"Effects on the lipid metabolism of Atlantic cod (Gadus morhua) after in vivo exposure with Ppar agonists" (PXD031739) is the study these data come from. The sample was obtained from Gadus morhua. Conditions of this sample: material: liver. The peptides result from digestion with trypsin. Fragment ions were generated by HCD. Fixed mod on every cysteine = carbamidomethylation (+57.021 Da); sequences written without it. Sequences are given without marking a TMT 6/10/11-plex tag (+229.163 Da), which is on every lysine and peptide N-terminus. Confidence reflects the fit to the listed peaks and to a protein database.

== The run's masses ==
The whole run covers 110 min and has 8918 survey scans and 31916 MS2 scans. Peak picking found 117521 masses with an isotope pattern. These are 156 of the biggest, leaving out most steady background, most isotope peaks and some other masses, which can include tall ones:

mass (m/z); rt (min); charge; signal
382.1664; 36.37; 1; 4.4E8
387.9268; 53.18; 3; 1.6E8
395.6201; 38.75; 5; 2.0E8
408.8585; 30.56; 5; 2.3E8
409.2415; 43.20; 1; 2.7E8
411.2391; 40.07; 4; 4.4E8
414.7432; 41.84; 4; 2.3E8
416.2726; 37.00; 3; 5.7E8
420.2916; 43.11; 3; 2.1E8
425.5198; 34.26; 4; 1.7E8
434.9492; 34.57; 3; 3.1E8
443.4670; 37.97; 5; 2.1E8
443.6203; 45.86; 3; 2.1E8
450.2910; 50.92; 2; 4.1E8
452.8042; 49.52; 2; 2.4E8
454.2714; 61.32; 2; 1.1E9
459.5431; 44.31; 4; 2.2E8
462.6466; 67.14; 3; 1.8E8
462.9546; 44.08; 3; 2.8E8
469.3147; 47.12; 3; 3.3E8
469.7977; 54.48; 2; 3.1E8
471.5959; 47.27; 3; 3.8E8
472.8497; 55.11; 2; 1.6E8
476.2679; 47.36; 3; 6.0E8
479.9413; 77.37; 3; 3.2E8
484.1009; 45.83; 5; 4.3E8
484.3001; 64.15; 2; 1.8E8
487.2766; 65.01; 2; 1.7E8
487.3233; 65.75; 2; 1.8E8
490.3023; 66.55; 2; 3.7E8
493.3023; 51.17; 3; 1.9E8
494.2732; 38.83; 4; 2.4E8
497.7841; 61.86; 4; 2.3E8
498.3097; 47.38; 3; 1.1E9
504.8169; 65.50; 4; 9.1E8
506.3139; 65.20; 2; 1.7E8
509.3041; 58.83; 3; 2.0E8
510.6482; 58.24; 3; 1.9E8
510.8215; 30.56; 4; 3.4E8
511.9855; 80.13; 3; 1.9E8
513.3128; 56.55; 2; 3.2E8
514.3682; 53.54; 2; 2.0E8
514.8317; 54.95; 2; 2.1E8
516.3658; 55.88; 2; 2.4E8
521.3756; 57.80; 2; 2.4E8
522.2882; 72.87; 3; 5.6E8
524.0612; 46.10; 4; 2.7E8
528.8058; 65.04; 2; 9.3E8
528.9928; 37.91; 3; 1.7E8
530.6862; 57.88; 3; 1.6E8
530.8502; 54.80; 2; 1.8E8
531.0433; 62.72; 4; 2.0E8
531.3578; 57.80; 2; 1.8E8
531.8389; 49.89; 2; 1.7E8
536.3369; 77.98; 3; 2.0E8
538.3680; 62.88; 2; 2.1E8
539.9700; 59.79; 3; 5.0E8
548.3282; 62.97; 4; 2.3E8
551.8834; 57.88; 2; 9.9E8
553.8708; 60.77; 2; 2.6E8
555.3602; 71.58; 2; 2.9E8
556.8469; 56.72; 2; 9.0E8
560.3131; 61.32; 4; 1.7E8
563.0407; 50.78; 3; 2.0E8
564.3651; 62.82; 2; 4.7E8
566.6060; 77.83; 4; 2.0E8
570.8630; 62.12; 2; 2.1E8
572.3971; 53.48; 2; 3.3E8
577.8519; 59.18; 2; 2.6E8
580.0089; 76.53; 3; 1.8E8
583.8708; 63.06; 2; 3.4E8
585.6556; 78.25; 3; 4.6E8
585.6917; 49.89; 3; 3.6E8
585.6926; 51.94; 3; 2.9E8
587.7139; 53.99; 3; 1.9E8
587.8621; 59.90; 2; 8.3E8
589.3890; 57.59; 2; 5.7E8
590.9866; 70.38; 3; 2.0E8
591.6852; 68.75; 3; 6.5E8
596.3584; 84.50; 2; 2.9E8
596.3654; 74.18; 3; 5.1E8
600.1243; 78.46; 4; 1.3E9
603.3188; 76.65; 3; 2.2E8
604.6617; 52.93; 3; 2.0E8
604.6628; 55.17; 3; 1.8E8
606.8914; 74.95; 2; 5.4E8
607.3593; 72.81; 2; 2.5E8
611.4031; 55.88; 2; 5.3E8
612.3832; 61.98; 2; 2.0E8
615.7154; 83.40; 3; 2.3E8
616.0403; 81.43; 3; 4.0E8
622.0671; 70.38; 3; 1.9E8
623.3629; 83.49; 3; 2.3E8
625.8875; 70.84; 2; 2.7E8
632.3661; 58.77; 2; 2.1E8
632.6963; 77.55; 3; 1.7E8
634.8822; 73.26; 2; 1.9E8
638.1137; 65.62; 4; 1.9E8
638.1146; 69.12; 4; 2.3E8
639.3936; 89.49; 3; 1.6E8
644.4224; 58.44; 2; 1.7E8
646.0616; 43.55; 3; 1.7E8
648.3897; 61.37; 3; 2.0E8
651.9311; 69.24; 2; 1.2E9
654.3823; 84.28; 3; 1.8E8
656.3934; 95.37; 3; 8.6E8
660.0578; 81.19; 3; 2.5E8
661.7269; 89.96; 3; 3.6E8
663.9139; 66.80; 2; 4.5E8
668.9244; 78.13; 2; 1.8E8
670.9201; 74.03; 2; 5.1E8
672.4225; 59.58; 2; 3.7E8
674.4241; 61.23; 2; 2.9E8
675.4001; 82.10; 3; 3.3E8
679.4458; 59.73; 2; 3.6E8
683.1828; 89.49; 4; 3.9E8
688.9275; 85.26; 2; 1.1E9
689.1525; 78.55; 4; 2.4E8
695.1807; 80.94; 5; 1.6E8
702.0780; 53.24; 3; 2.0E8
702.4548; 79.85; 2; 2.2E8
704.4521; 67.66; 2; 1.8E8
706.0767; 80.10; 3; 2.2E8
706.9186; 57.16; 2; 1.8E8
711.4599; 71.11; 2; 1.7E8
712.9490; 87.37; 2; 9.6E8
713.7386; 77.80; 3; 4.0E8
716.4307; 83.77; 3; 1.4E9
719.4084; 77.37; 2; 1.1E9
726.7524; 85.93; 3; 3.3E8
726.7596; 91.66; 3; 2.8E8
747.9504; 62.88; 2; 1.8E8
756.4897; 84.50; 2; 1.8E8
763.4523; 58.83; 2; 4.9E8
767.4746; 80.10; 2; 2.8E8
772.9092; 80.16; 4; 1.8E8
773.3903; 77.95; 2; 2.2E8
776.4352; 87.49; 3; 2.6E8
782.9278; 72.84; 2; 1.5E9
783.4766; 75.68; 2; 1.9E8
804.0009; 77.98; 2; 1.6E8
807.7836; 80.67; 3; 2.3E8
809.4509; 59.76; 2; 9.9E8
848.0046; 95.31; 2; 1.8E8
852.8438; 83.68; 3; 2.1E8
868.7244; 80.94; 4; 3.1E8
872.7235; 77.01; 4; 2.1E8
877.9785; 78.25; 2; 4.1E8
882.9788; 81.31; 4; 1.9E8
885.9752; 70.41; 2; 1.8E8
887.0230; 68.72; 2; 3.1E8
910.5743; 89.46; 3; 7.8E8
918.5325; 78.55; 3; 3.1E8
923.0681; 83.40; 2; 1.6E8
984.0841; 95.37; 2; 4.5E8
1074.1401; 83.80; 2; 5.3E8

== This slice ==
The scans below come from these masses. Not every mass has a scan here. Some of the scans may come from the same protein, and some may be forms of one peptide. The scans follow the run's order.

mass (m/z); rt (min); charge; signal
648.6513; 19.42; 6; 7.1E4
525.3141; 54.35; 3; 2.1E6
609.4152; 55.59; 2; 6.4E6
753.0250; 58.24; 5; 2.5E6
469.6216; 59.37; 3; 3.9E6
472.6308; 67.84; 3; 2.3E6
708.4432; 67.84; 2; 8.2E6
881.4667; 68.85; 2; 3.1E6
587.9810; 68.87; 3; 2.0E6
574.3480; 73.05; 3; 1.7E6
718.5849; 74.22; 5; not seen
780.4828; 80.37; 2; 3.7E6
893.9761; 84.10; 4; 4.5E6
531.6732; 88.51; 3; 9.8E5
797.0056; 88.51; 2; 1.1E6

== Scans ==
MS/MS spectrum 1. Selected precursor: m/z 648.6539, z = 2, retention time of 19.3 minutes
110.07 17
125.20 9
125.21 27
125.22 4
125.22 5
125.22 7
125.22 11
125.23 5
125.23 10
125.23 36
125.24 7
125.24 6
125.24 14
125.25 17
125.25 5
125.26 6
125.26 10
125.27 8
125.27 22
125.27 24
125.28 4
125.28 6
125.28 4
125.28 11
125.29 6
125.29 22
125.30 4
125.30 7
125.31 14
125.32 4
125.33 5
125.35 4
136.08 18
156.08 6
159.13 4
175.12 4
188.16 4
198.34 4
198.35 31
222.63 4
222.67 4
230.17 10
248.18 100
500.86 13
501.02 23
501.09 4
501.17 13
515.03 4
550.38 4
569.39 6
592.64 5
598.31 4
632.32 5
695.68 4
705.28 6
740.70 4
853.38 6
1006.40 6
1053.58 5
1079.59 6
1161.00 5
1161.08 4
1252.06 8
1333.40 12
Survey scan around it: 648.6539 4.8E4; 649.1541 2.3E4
Identified fragments: none made
Candidate: unidentified

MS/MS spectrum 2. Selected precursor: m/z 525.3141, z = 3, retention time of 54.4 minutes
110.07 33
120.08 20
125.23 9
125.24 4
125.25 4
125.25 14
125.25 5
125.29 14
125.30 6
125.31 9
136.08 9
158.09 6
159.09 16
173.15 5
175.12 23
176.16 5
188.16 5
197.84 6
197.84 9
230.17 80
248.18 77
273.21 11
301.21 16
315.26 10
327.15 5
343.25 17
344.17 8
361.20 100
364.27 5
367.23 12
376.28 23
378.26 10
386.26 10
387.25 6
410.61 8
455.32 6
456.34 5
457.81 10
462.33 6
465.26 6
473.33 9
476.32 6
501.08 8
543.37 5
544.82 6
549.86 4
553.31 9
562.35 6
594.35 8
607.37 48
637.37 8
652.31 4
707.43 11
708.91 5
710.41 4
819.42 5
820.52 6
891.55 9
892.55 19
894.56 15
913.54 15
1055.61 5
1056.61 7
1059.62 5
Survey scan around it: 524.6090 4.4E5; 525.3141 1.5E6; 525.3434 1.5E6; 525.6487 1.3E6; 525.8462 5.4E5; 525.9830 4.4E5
Identified fragments: y1 +R (175.12) | y2 +W (361.20) | y6 (819.42) | y8++ +PK (637.37) | b1 +A (301.21) | b3++ +PK (378.26) | b5++ +PV (476.32) | b6++ +F (549.86) | b7++ +D (607.37) | y1-NH3 (158.09) | y2-NH3 (344.17) | a1 (273.21) | internal PKPVFD (913.54) | immonium F (120.08) | immonium W (159.09) | intact tag (230.17)
Candidate: APKPVFDWR
ID confidence: fairly high, 85%
Source protein: Glutaryl-CoA dehydrogenase, mitochondrial (gcdh, A0ABZ3NPT3)

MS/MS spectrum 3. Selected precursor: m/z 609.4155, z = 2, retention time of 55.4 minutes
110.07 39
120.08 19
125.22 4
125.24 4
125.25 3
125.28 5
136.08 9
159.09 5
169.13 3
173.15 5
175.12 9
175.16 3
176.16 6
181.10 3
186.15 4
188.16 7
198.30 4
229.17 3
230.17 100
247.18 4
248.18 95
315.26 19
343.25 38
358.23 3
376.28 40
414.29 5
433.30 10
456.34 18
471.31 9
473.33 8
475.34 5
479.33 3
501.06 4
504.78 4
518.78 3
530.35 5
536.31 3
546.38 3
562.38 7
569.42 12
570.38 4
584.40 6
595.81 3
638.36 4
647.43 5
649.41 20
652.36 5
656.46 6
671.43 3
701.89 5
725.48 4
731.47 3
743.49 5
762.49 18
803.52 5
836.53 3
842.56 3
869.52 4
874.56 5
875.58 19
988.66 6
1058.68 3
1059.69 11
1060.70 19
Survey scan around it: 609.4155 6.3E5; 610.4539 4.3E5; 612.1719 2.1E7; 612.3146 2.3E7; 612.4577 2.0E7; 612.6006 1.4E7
Identified fragments: y1 +K (376.28) | y2 +V (475.34) | y3 +S (562.38) | y4 +S (649.41) | y5 +I (762.49) | y6 +I (875.58) | b1 +I (343.25) | b2 +I (456.34) | b3 +I (569.42) | b4 +S (656.46) | b5 +S (743.49) | b6 +V (842.56) | b5-H2O (725.48) | a1 (315.26) | intact tag (230.17)
Candidate: IIISSVK
ID confidence: fairly high, 90%
Source protein: Inositol-1-monophosphatase (LOC115537452, A0A8C5BIU3)

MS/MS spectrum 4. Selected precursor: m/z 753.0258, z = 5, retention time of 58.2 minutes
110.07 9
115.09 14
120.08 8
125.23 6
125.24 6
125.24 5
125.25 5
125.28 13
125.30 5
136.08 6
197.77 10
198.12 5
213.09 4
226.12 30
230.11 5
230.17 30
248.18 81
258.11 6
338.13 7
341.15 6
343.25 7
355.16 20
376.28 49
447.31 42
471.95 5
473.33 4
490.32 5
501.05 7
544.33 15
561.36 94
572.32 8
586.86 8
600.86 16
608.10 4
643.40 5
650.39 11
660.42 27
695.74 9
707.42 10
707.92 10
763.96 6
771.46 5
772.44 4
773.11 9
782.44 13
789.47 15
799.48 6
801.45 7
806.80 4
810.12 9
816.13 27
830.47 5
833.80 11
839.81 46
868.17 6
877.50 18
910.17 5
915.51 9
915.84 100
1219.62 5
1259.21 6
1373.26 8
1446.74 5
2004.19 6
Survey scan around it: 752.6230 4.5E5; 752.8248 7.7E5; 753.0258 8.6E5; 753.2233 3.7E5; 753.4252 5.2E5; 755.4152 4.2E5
Identified fragments: none made
Candidate: unassigned

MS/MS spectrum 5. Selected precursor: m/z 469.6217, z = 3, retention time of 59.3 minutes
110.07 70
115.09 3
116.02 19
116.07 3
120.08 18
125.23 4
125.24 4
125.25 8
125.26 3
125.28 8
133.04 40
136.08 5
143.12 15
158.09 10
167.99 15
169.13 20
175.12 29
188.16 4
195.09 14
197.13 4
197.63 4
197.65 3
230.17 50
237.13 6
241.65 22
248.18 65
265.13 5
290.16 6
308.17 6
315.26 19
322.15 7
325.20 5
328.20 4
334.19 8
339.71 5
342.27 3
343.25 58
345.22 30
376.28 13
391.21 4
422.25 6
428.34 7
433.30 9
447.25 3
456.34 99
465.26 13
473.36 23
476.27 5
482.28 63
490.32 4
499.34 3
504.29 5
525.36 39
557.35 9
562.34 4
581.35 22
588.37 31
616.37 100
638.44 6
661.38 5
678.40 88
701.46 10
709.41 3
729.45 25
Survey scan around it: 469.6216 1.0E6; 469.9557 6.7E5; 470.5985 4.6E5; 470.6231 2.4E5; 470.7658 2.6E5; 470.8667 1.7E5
Identified fragments: y1 +R (175.12) | y3 +GL (345.22) | y4 +H (482.28) | y4++ (241.65) | y5 +V (581.35) | y6 +P (678.40) | y6++ (339.71) | b1 +I (343.25) | b2 +L (456.34) | b3 +C (616.37) | b4 +I (729.45) | y1-NH3 (158.09) | y3-NH3 (328.20) | y4-NH3 (465.26) | y6-NH3 (661.38) | a1 (315.26) | a2 (428.34) | a3 (588.37) | a4 (701.46) | internal PV-CO (169.13) | internal HG (195.09) | internal PV (197.13) | internal VH (237.13) | internal HGL (308.17) | internal PVH (334.19) | internal PVHG (391.21) | internal PVHGL (504.29) | immonium H (110.07) | immonium C(cam) (133.04) | intact tag (230.17)
Candidate: ILCIPVHGLR
ID confidence: high, 99%
Source protein: Inositol-1-monophosphatase (LOC115537452, A0A8C5BIU3)

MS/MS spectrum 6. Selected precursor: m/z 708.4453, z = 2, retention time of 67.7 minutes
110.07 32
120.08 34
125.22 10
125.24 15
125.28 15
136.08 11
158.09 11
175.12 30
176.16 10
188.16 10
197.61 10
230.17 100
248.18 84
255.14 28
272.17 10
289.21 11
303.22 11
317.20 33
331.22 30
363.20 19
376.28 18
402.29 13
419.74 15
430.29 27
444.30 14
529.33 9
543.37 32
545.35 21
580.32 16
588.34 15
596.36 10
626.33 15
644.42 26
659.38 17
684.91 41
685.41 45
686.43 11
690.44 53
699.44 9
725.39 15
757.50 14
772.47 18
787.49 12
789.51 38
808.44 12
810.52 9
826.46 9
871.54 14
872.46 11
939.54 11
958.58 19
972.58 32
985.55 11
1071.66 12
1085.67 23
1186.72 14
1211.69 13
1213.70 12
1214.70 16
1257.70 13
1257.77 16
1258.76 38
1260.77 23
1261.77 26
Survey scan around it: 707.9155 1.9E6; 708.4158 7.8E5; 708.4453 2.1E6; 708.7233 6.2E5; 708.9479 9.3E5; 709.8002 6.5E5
Identified fragments: y1 +R (175.12) | y7 (659.38) | y8 +I (772.47) | y9 +V (871.54) | y10 +T (972.58) | y11 +I (1085.67) | b1 +T (331.22) | b2 +I (444.30) | b3 +T (545.35) | b4 +V (644.42) | b5 +I (757.50) | b8 +GSG (958.58) | b9 +L (1071.66) | y1-NH3 (158.09) | a1 (303.22) | prec-H2O++ (699.44) | intact tag (230.17)
Candidate: TITVIGSGLIGR
ID confidence: high, 99%
Source protein: L-gulonate 3-dehydrogenase (CRYL1, A0A8C4ZMU6)

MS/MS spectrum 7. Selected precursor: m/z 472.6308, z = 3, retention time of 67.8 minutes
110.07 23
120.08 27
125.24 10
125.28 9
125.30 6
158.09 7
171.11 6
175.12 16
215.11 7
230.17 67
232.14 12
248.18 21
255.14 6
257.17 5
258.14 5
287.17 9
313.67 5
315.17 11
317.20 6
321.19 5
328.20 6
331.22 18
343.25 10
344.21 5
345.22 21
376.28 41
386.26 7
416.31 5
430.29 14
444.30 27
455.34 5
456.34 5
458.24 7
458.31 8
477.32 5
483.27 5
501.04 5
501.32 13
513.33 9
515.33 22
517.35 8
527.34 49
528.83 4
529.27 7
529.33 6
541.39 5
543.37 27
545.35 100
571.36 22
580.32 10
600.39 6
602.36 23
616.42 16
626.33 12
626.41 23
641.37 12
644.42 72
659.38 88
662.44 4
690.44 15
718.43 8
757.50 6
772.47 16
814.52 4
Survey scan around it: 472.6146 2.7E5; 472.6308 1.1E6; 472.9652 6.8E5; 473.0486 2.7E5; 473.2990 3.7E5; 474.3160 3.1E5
The same neutral mass as scan 6, in a different charge state and at about the same time. Shared peaks include that scan's b1, b2, b3, b4, b5, y1, y7 and y8.
Identified fragments: y1 +R (175.12) | y2 +G (232.14) | y3 +I (345.22) | y4 +L (458.31) | y5 +G (515.33) | y6 +S (602.36) | y7 +G (659.38) | y8 +I (772.47) | b1 +T (331.22) | b2 +I (444.30) | b3 +T (545.35) | b4 +V (644.42) | b5 +I (757.50) | b6 +G (814.52) | y1-NH3 (158.09) | y2-NH3 (215.11) | y3-NH3 (328.20) | y7-H2O (641.37) | y7-H2O++ (321.19) | b3-H2O (527.34) | b4-H2O (626.41) | a2 (416.31) | a3 (517.35) | a4 (616.42) | internal IG (171.11) | internal IGS (258.14) | internal IGSG (315.17) | intact tag (230.17)
Candidate: TITVIGSGLIGR
ID confidence: high, 99%
Source protein: L-gulonate 3-dehydrogenase (CRYL1, A0A8C4ZMU6)

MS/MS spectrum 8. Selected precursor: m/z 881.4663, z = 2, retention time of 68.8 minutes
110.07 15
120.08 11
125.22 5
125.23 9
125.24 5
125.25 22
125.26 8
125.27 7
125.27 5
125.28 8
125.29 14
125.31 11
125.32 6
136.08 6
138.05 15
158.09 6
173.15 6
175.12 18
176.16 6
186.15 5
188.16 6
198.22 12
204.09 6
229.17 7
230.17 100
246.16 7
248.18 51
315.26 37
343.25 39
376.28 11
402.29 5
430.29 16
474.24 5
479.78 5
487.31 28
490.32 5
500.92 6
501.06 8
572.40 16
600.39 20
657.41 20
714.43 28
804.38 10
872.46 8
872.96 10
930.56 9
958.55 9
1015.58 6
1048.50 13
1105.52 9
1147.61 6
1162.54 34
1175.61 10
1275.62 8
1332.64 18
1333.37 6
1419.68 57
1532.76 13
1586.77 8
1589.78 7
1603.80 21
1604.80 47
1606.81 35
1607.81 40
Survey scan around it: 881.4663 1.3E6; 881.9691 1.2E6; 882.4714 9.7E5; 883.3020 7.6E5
Identified fragments: y1 +R (175.12) | y2 +A (246.16) | y4 +NN (474.24) | y7 +GCL (804.38) | y9 +PF (1048.50) | y10 +G (1105.52) | y11 +G (1162.54) | y12 +L (1275.62) | y13 +G (1332.64) | y14 +S (1419.68) | b1 +I (343.25) | b2 +S (430.29) | b3 +G (487.31) | b4 +L (600.39) | b5 +G (657.41) | b6 +G (714.43) | b8 +PF (958.55) | b9 +G (1015.58) | b10 +C (1175.61) | y1-NH3 (158.09) | a1 (315.26) | a2 (402.29) | a4 (572.40) | a8 (930.56) | a10 (1147.61) | prec-H2O++ (872.46) | prec-NH3++ (872.96) | immonium F (120.08) | intact tag (230.17)
Candidate: ISGLGGPFGCLNNAR
ID confidence: high, 99%
Source protein: Glutaryl-CoA dehydrogenase, mitochondrial (gcdh, A0ABZ3NPT3)

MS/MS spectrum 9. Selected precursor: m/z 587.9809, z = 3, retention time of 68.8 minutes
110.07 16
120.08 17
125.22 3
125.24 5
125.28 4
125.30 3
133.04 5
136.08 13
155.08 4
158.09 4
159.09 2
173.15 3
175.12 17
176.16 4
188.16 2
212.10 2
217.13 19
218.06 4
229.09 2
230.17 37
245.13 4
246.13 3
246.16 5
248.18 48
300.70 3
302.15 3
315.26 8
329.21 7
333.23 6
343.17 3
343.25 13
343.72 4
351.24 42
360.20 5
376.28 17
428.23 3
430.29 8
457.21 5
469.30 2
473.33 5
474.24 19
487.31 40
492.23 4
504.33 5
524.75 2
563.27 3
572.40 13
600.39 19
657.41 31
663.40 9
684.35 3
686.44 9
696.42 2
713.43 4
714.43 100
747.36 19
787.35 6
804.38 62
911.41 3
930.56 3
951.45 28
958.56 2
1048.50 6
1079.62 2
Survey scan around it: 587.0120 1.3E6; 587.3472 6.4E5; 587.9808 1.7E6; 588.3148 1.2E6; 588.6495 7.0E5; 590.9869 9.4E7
Same neutral mass as scan 8, at another charge and at about the same time. The peaks in common include that scan's b5, b6, b8, y1, y2, y4, y7 and y9.
Identified fragments: y1 +R (175.12) | y2 +A (246.16) | y3 +N (360.20) | y4 +N (474.24) | y6 +CL (747.36) | y7 +G (804.38) | y8 +F (951.45) | y9 +P (1048.50) | y9++ (524.75) | b1 +I (343.25) | b2 +S (430.29) | b3 +G (487.31) | b4 +L (600.39) | b5 +G (657.41) | b6 +G (714.43) | b8 +PF (958.56) | y1-NH3 (158.09) | y3-NH3 (343.17) | y4-NH3 (457.21) | y7-NH3 (787.35) | b3-H2O (469.30) | b6-H2O (696.42) | a1 (315.26) | a4 (572.40) | a6 (686.44) | a8 (930.56) | internal GP (155.08) | internal GGP (212.10) | internal PF-CO (217.13) | internal GC (218.06) | internal NN (229.09) | internal PF (245.13) | internal GPF (302.15) | immonium F (120.08) | immonium C(cam) (133.04) | intact tag (230.17)
Candidate: ISGLGGPFGCLNNAR
ID confidence: high, 99%
Source protein: Glutaryl-CoA dehydrogenase, mitochondrial (gcdh, A0ABZ3NPT3)

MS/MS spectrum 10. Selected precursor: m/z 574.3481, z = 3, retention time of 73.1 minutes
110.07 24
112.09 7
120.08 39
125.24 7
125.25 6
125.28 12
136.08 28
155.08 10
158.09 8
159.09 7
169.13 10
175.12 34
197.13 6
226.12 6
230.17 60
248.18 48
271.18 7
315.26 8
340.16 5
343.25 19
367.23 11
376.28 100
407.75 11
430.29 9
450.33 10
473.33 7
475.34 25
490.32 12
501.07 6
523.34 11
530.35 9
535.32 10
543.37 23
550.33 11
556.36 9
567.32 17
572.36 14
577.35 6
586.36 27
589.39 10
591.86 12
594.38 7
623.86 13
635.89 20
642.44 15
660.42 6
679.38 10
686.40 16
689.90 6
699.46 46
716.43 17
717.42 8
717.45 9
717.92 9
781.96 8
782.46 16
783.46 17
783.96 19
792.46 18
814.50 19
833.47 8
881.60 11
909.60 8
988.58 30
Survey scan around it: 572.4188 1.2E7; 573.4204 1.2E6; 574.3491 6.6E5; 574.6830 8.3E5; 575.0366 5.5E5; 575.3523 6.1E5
Identified fragments: y1 +R (175.12) | y4 +VYL (550.33) | y5 +E (679.38) | y6 +L (792.46) | y8 +PV (988.58) | y11++ +FSR (689.90) | b1 +L (343.25) | b2 +F (490.32) | b3 +S (577.35) | b4++ +R (367.23) | b8++ (586.36) | b9++ +V (635.89) | b10++ +Y (717.42) | y1-NH3 (158.09) | y2-NH3 (271.18) | b4-NH3 (716.43) | a1 (315.26) | immonium R-NH3 (112.09) | immonium F (120.08) | immonium Y (136.08) | intact tag (230.17) | b10++ 13C (717.92)
Candidate: LFSRPVLEVYLR
ID confidence: high, 99%
Source protein: Protein rapunzel-like (LOC115545417, A0A8C5BXH4)

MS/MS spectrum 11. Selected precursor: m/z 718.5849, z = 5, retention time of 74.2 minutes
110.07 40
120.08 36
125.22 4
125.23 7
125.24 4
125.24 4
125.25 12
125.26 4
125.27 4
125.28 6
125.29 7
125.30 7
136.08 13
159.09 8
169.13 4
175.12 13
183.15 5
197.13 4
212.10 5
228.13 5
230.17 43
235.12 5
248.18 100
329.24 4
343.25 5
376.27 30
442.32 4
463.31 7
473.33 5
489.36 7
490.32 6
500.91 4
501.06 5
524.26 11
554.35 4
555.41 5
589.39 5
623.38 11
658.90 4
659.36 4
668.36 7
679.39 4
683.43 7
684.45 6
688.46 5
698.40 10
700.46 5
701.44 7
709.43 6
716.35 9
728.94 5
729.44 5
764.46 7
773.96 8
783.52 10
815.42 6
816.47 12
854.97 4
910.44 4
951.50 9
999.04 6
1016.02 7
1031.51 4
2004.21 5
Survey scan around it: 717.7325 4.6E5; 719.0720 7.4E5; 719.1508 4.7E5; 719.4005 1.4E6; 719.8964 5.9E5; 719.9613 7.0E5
Identified fragments: y1 +R (175.12) | y6 (716.35) | y7 +V (815.42) | b1 +L (343.25) | b2 +V (442.32) | b4 +EL (684.45) | b5 +V (783.52) | b12++ (728.94) | b13++ +A (764.46) | immonium H (110.07) | intact tag (230.17) | b12++ 13C (729.44)
Candidate: LVELVPHPATLGAVMDATHTLM(+15.99)TQVGQCPVR via the M+2 peak
ID confidence: medium, 65%
Runners-up: LVELVPHPATLGAVM(+15.99)DATHTLMTQVGQCPVR via the M+2 peak (very low, 25%)
Source protein: L-gulonate 3-dehydrogenase (CRYL1, A0A8C4ZMU6)

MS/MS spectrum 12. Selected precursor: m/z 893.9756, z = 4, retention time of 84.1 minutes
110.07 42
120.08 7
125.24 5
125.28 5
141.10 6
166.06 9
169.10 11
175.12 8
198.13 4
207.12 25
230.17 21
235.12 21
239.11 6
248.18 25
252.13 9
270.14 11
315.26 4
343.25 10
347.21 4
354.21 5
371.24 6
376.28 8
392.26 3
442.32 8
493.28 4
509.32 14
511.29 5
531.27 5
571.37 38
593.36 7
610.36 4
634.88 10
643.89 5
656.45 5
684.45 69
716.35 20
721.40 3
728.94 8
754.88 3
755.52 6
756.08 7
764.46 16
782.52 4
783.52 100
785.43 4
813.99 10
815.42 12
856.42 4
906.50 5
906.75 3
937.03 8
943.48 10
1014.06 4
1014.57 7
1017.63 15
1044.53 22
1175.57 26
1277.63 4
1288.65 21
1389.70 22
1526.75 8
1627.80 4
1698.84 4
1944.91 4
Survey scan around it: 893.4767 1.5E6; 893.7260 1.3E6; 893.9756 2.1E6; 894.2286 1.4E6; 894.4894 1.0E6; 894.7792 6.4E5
Identified fragments: y1 +R (175.12) | y3 +PV (371.24) | y4 +C (531.27) | y6 +GQ (716.35) | y7 +V (815.42) | y8 +Q (943.48) | y9 +T (1044.53) | y10 +M (1175.57) | y11 +L (1288.65) | y12 +T (1389.70) | y13 +H (1526.75) | y14 +T (1627.80) | y15 +A (1698.84) | y17 +MD (1944.91) | y24++ (1277.63) | b1 +L (343.25) | b2 +V (442.32) | b3 +E (571.37) | b4 +L (684.45) | b5 +V (783.52) | b7 +PH (1017.63) | b7++ (509.32) | b9++ +PA (593.36) | b10++ +T (643.89) | b12++ +LG (728.94) | b13++ +A (764.46) | b14++ +V (813.99) | b16++ +MD (937.03) | y3-NH3 (354.21) | y13-H2O++ (754.88) | b10-H2O++ (634.88) | b18-H2O++ (1014.06) | a1 (315.26) | a4 (656.45) | a5 (755.52) | internal PA-CO (141.10) | internal PA (169.10) | internal PH-CO (207.12) | internal PH (235.12) | internal TH (239.11) | internal PAT-H2O (252.13) | internal PAT (270.14) | internal PATLGA (511.29) | immonium H (110.07) | intact tag (230.17) | b18-H2O++ 13C (1014.57)
Candidate: LVELVPHPATLGAVMDATHTLMTQVGQCPVR via the M+2 peak
ID confidence: high, 99%
Source protein: L-gulonate 3-dehydrogenase (CRYL1, A0A8C4ZMU6)

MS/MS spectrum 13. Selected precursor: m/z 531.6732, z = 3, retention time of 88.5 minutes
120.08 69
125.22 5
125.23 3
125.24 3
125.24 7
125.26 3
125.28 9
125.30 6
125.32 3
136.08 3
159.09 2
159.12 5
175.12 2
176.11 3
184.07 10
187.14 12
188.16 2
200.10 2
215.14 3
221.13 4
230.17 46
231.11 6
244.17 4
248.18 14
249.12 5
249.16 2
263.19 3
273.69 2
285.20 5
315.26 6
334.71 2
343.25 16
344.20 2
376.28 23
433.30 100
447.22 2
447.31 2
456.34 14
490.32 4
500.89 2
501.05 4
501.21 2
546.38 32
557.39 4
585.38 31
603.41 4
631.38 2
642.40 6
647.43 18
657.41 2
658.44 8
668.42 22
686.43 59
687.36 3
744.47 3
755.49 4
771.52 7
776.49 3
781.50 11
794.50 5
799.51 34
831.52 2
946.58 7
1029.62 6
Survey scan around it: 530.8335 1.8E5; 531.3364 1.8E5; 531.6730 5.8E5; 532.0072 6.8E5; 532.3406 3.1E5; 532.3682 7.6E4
Identified fragments: y1 +K (376.28) | y2 +G (433.30) | y3 +L (546.38) | y3++ (273.69) | y4 +T (647.43) | y5 +F (794.50) | b1 +I (343.25) | b2 +L (456.34) | b3 +E (585.38) | b4 +T (686.43) | b5 +L (799.51) | b6 +F (946.58) | y5-H2O (776.49) | b4-H2O (668.42) | b5-H2O (781.50) | b7-H2O (1029.62) | a1 (315.26) | a3 (557.39) | a4 (658.44) | a5 (771.52) | internal TL-CO (187.14) | internal TL (215.14) | internal FT-CO (221.13) | internal FT-H2O (231.11) | internal FT (249.12) | immonium F (120.08) | intact tag (230.17)
Candidate: ILETLFTLGK
ID confidence: high, 99%
Source protein: FHF complex subunit HOOK-interacting protein C-terminal domain-containing protein (A0A8C4ZB86)

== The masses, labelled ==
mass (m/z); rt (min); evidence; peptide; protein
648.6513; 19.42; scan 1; unknown; -
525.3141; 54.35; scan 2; APKPVFDWR; gcdh
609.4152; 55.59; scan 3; IIISSVK; Inositol-1-monophosphatase (A0A8C5BIU3)
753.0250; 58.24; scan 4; unknown; -
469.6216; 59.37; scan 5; ILCIPVHGLR; Inositol-1-monophosphatase (A0A8C5BIU3)
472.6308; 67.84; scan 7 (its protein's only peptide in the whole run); TITVIGSGLIGR; CRYL1 (rests on one peptide)
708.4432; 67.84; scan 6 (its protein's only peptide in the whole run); TITVIGSGLIGR; CRYL1 (rests on one peptide)
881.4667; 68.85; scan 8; ISGLGGPFGCLNNAR; gcdh
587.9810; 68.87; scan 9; ISGLGGPFGCLNNAR; gcdh
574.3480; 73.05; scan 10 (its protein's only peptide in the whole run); LFSRPVLEVYLR; Protein rapunzel-like (A0A8C5BXH4) (rests on one peptide)
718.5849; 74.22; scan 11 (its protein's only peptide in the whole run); LVELVPHPATLGAVMDATHTLM(+15.99)TQVGQCPVR via the M+2 peak (site uncertain); CRYL1 (rests on one peptide)
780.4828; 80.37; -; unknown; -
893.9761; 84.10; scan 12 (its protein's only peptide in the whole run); LVELVPHPATLGAVMDATHTLMTQVGQCPVR via the M+2 peak; CRYL1 (rests on one peptide)
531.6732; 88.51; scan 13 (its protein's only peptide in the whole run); ILETLFTLGK; FHF complex subunit HOOK-interacting protein C-terminal domain-containing protein (A0A8C4ZB86) (rests on one peptide)
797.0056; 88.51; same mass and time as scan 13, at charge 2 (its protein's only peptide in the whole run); ILETLFTLGK; FHF complex subunit HOOK-interacting protein C-terminal domain-containing protein (A0A8C4ZB86) (rests on one peptide)

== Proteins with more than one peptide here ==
- Scans 2, 8 and 9: 2 peptides of Glutaryl-CoA dehydrogenase, mitochondrial (gcdh, A0ABZ3NPT3). These scans cover residues 43-51 and 280-294 of its 438 residues.
- Scans 3 and 5: 2 peptides of Inositol-1-monophosphatase (LOC115537452, A0A8C5BIU3). These scans cover residues 106-112 and 235-244 of its 334 residues.
- Scans 6, 7, 11 and 12: 2 peptides of L-gulonate 3-dehydrogenase (CRYL1, A0A8C4ZMU6). These scans cover residues 8-19 and 155-185 of its 318 residues.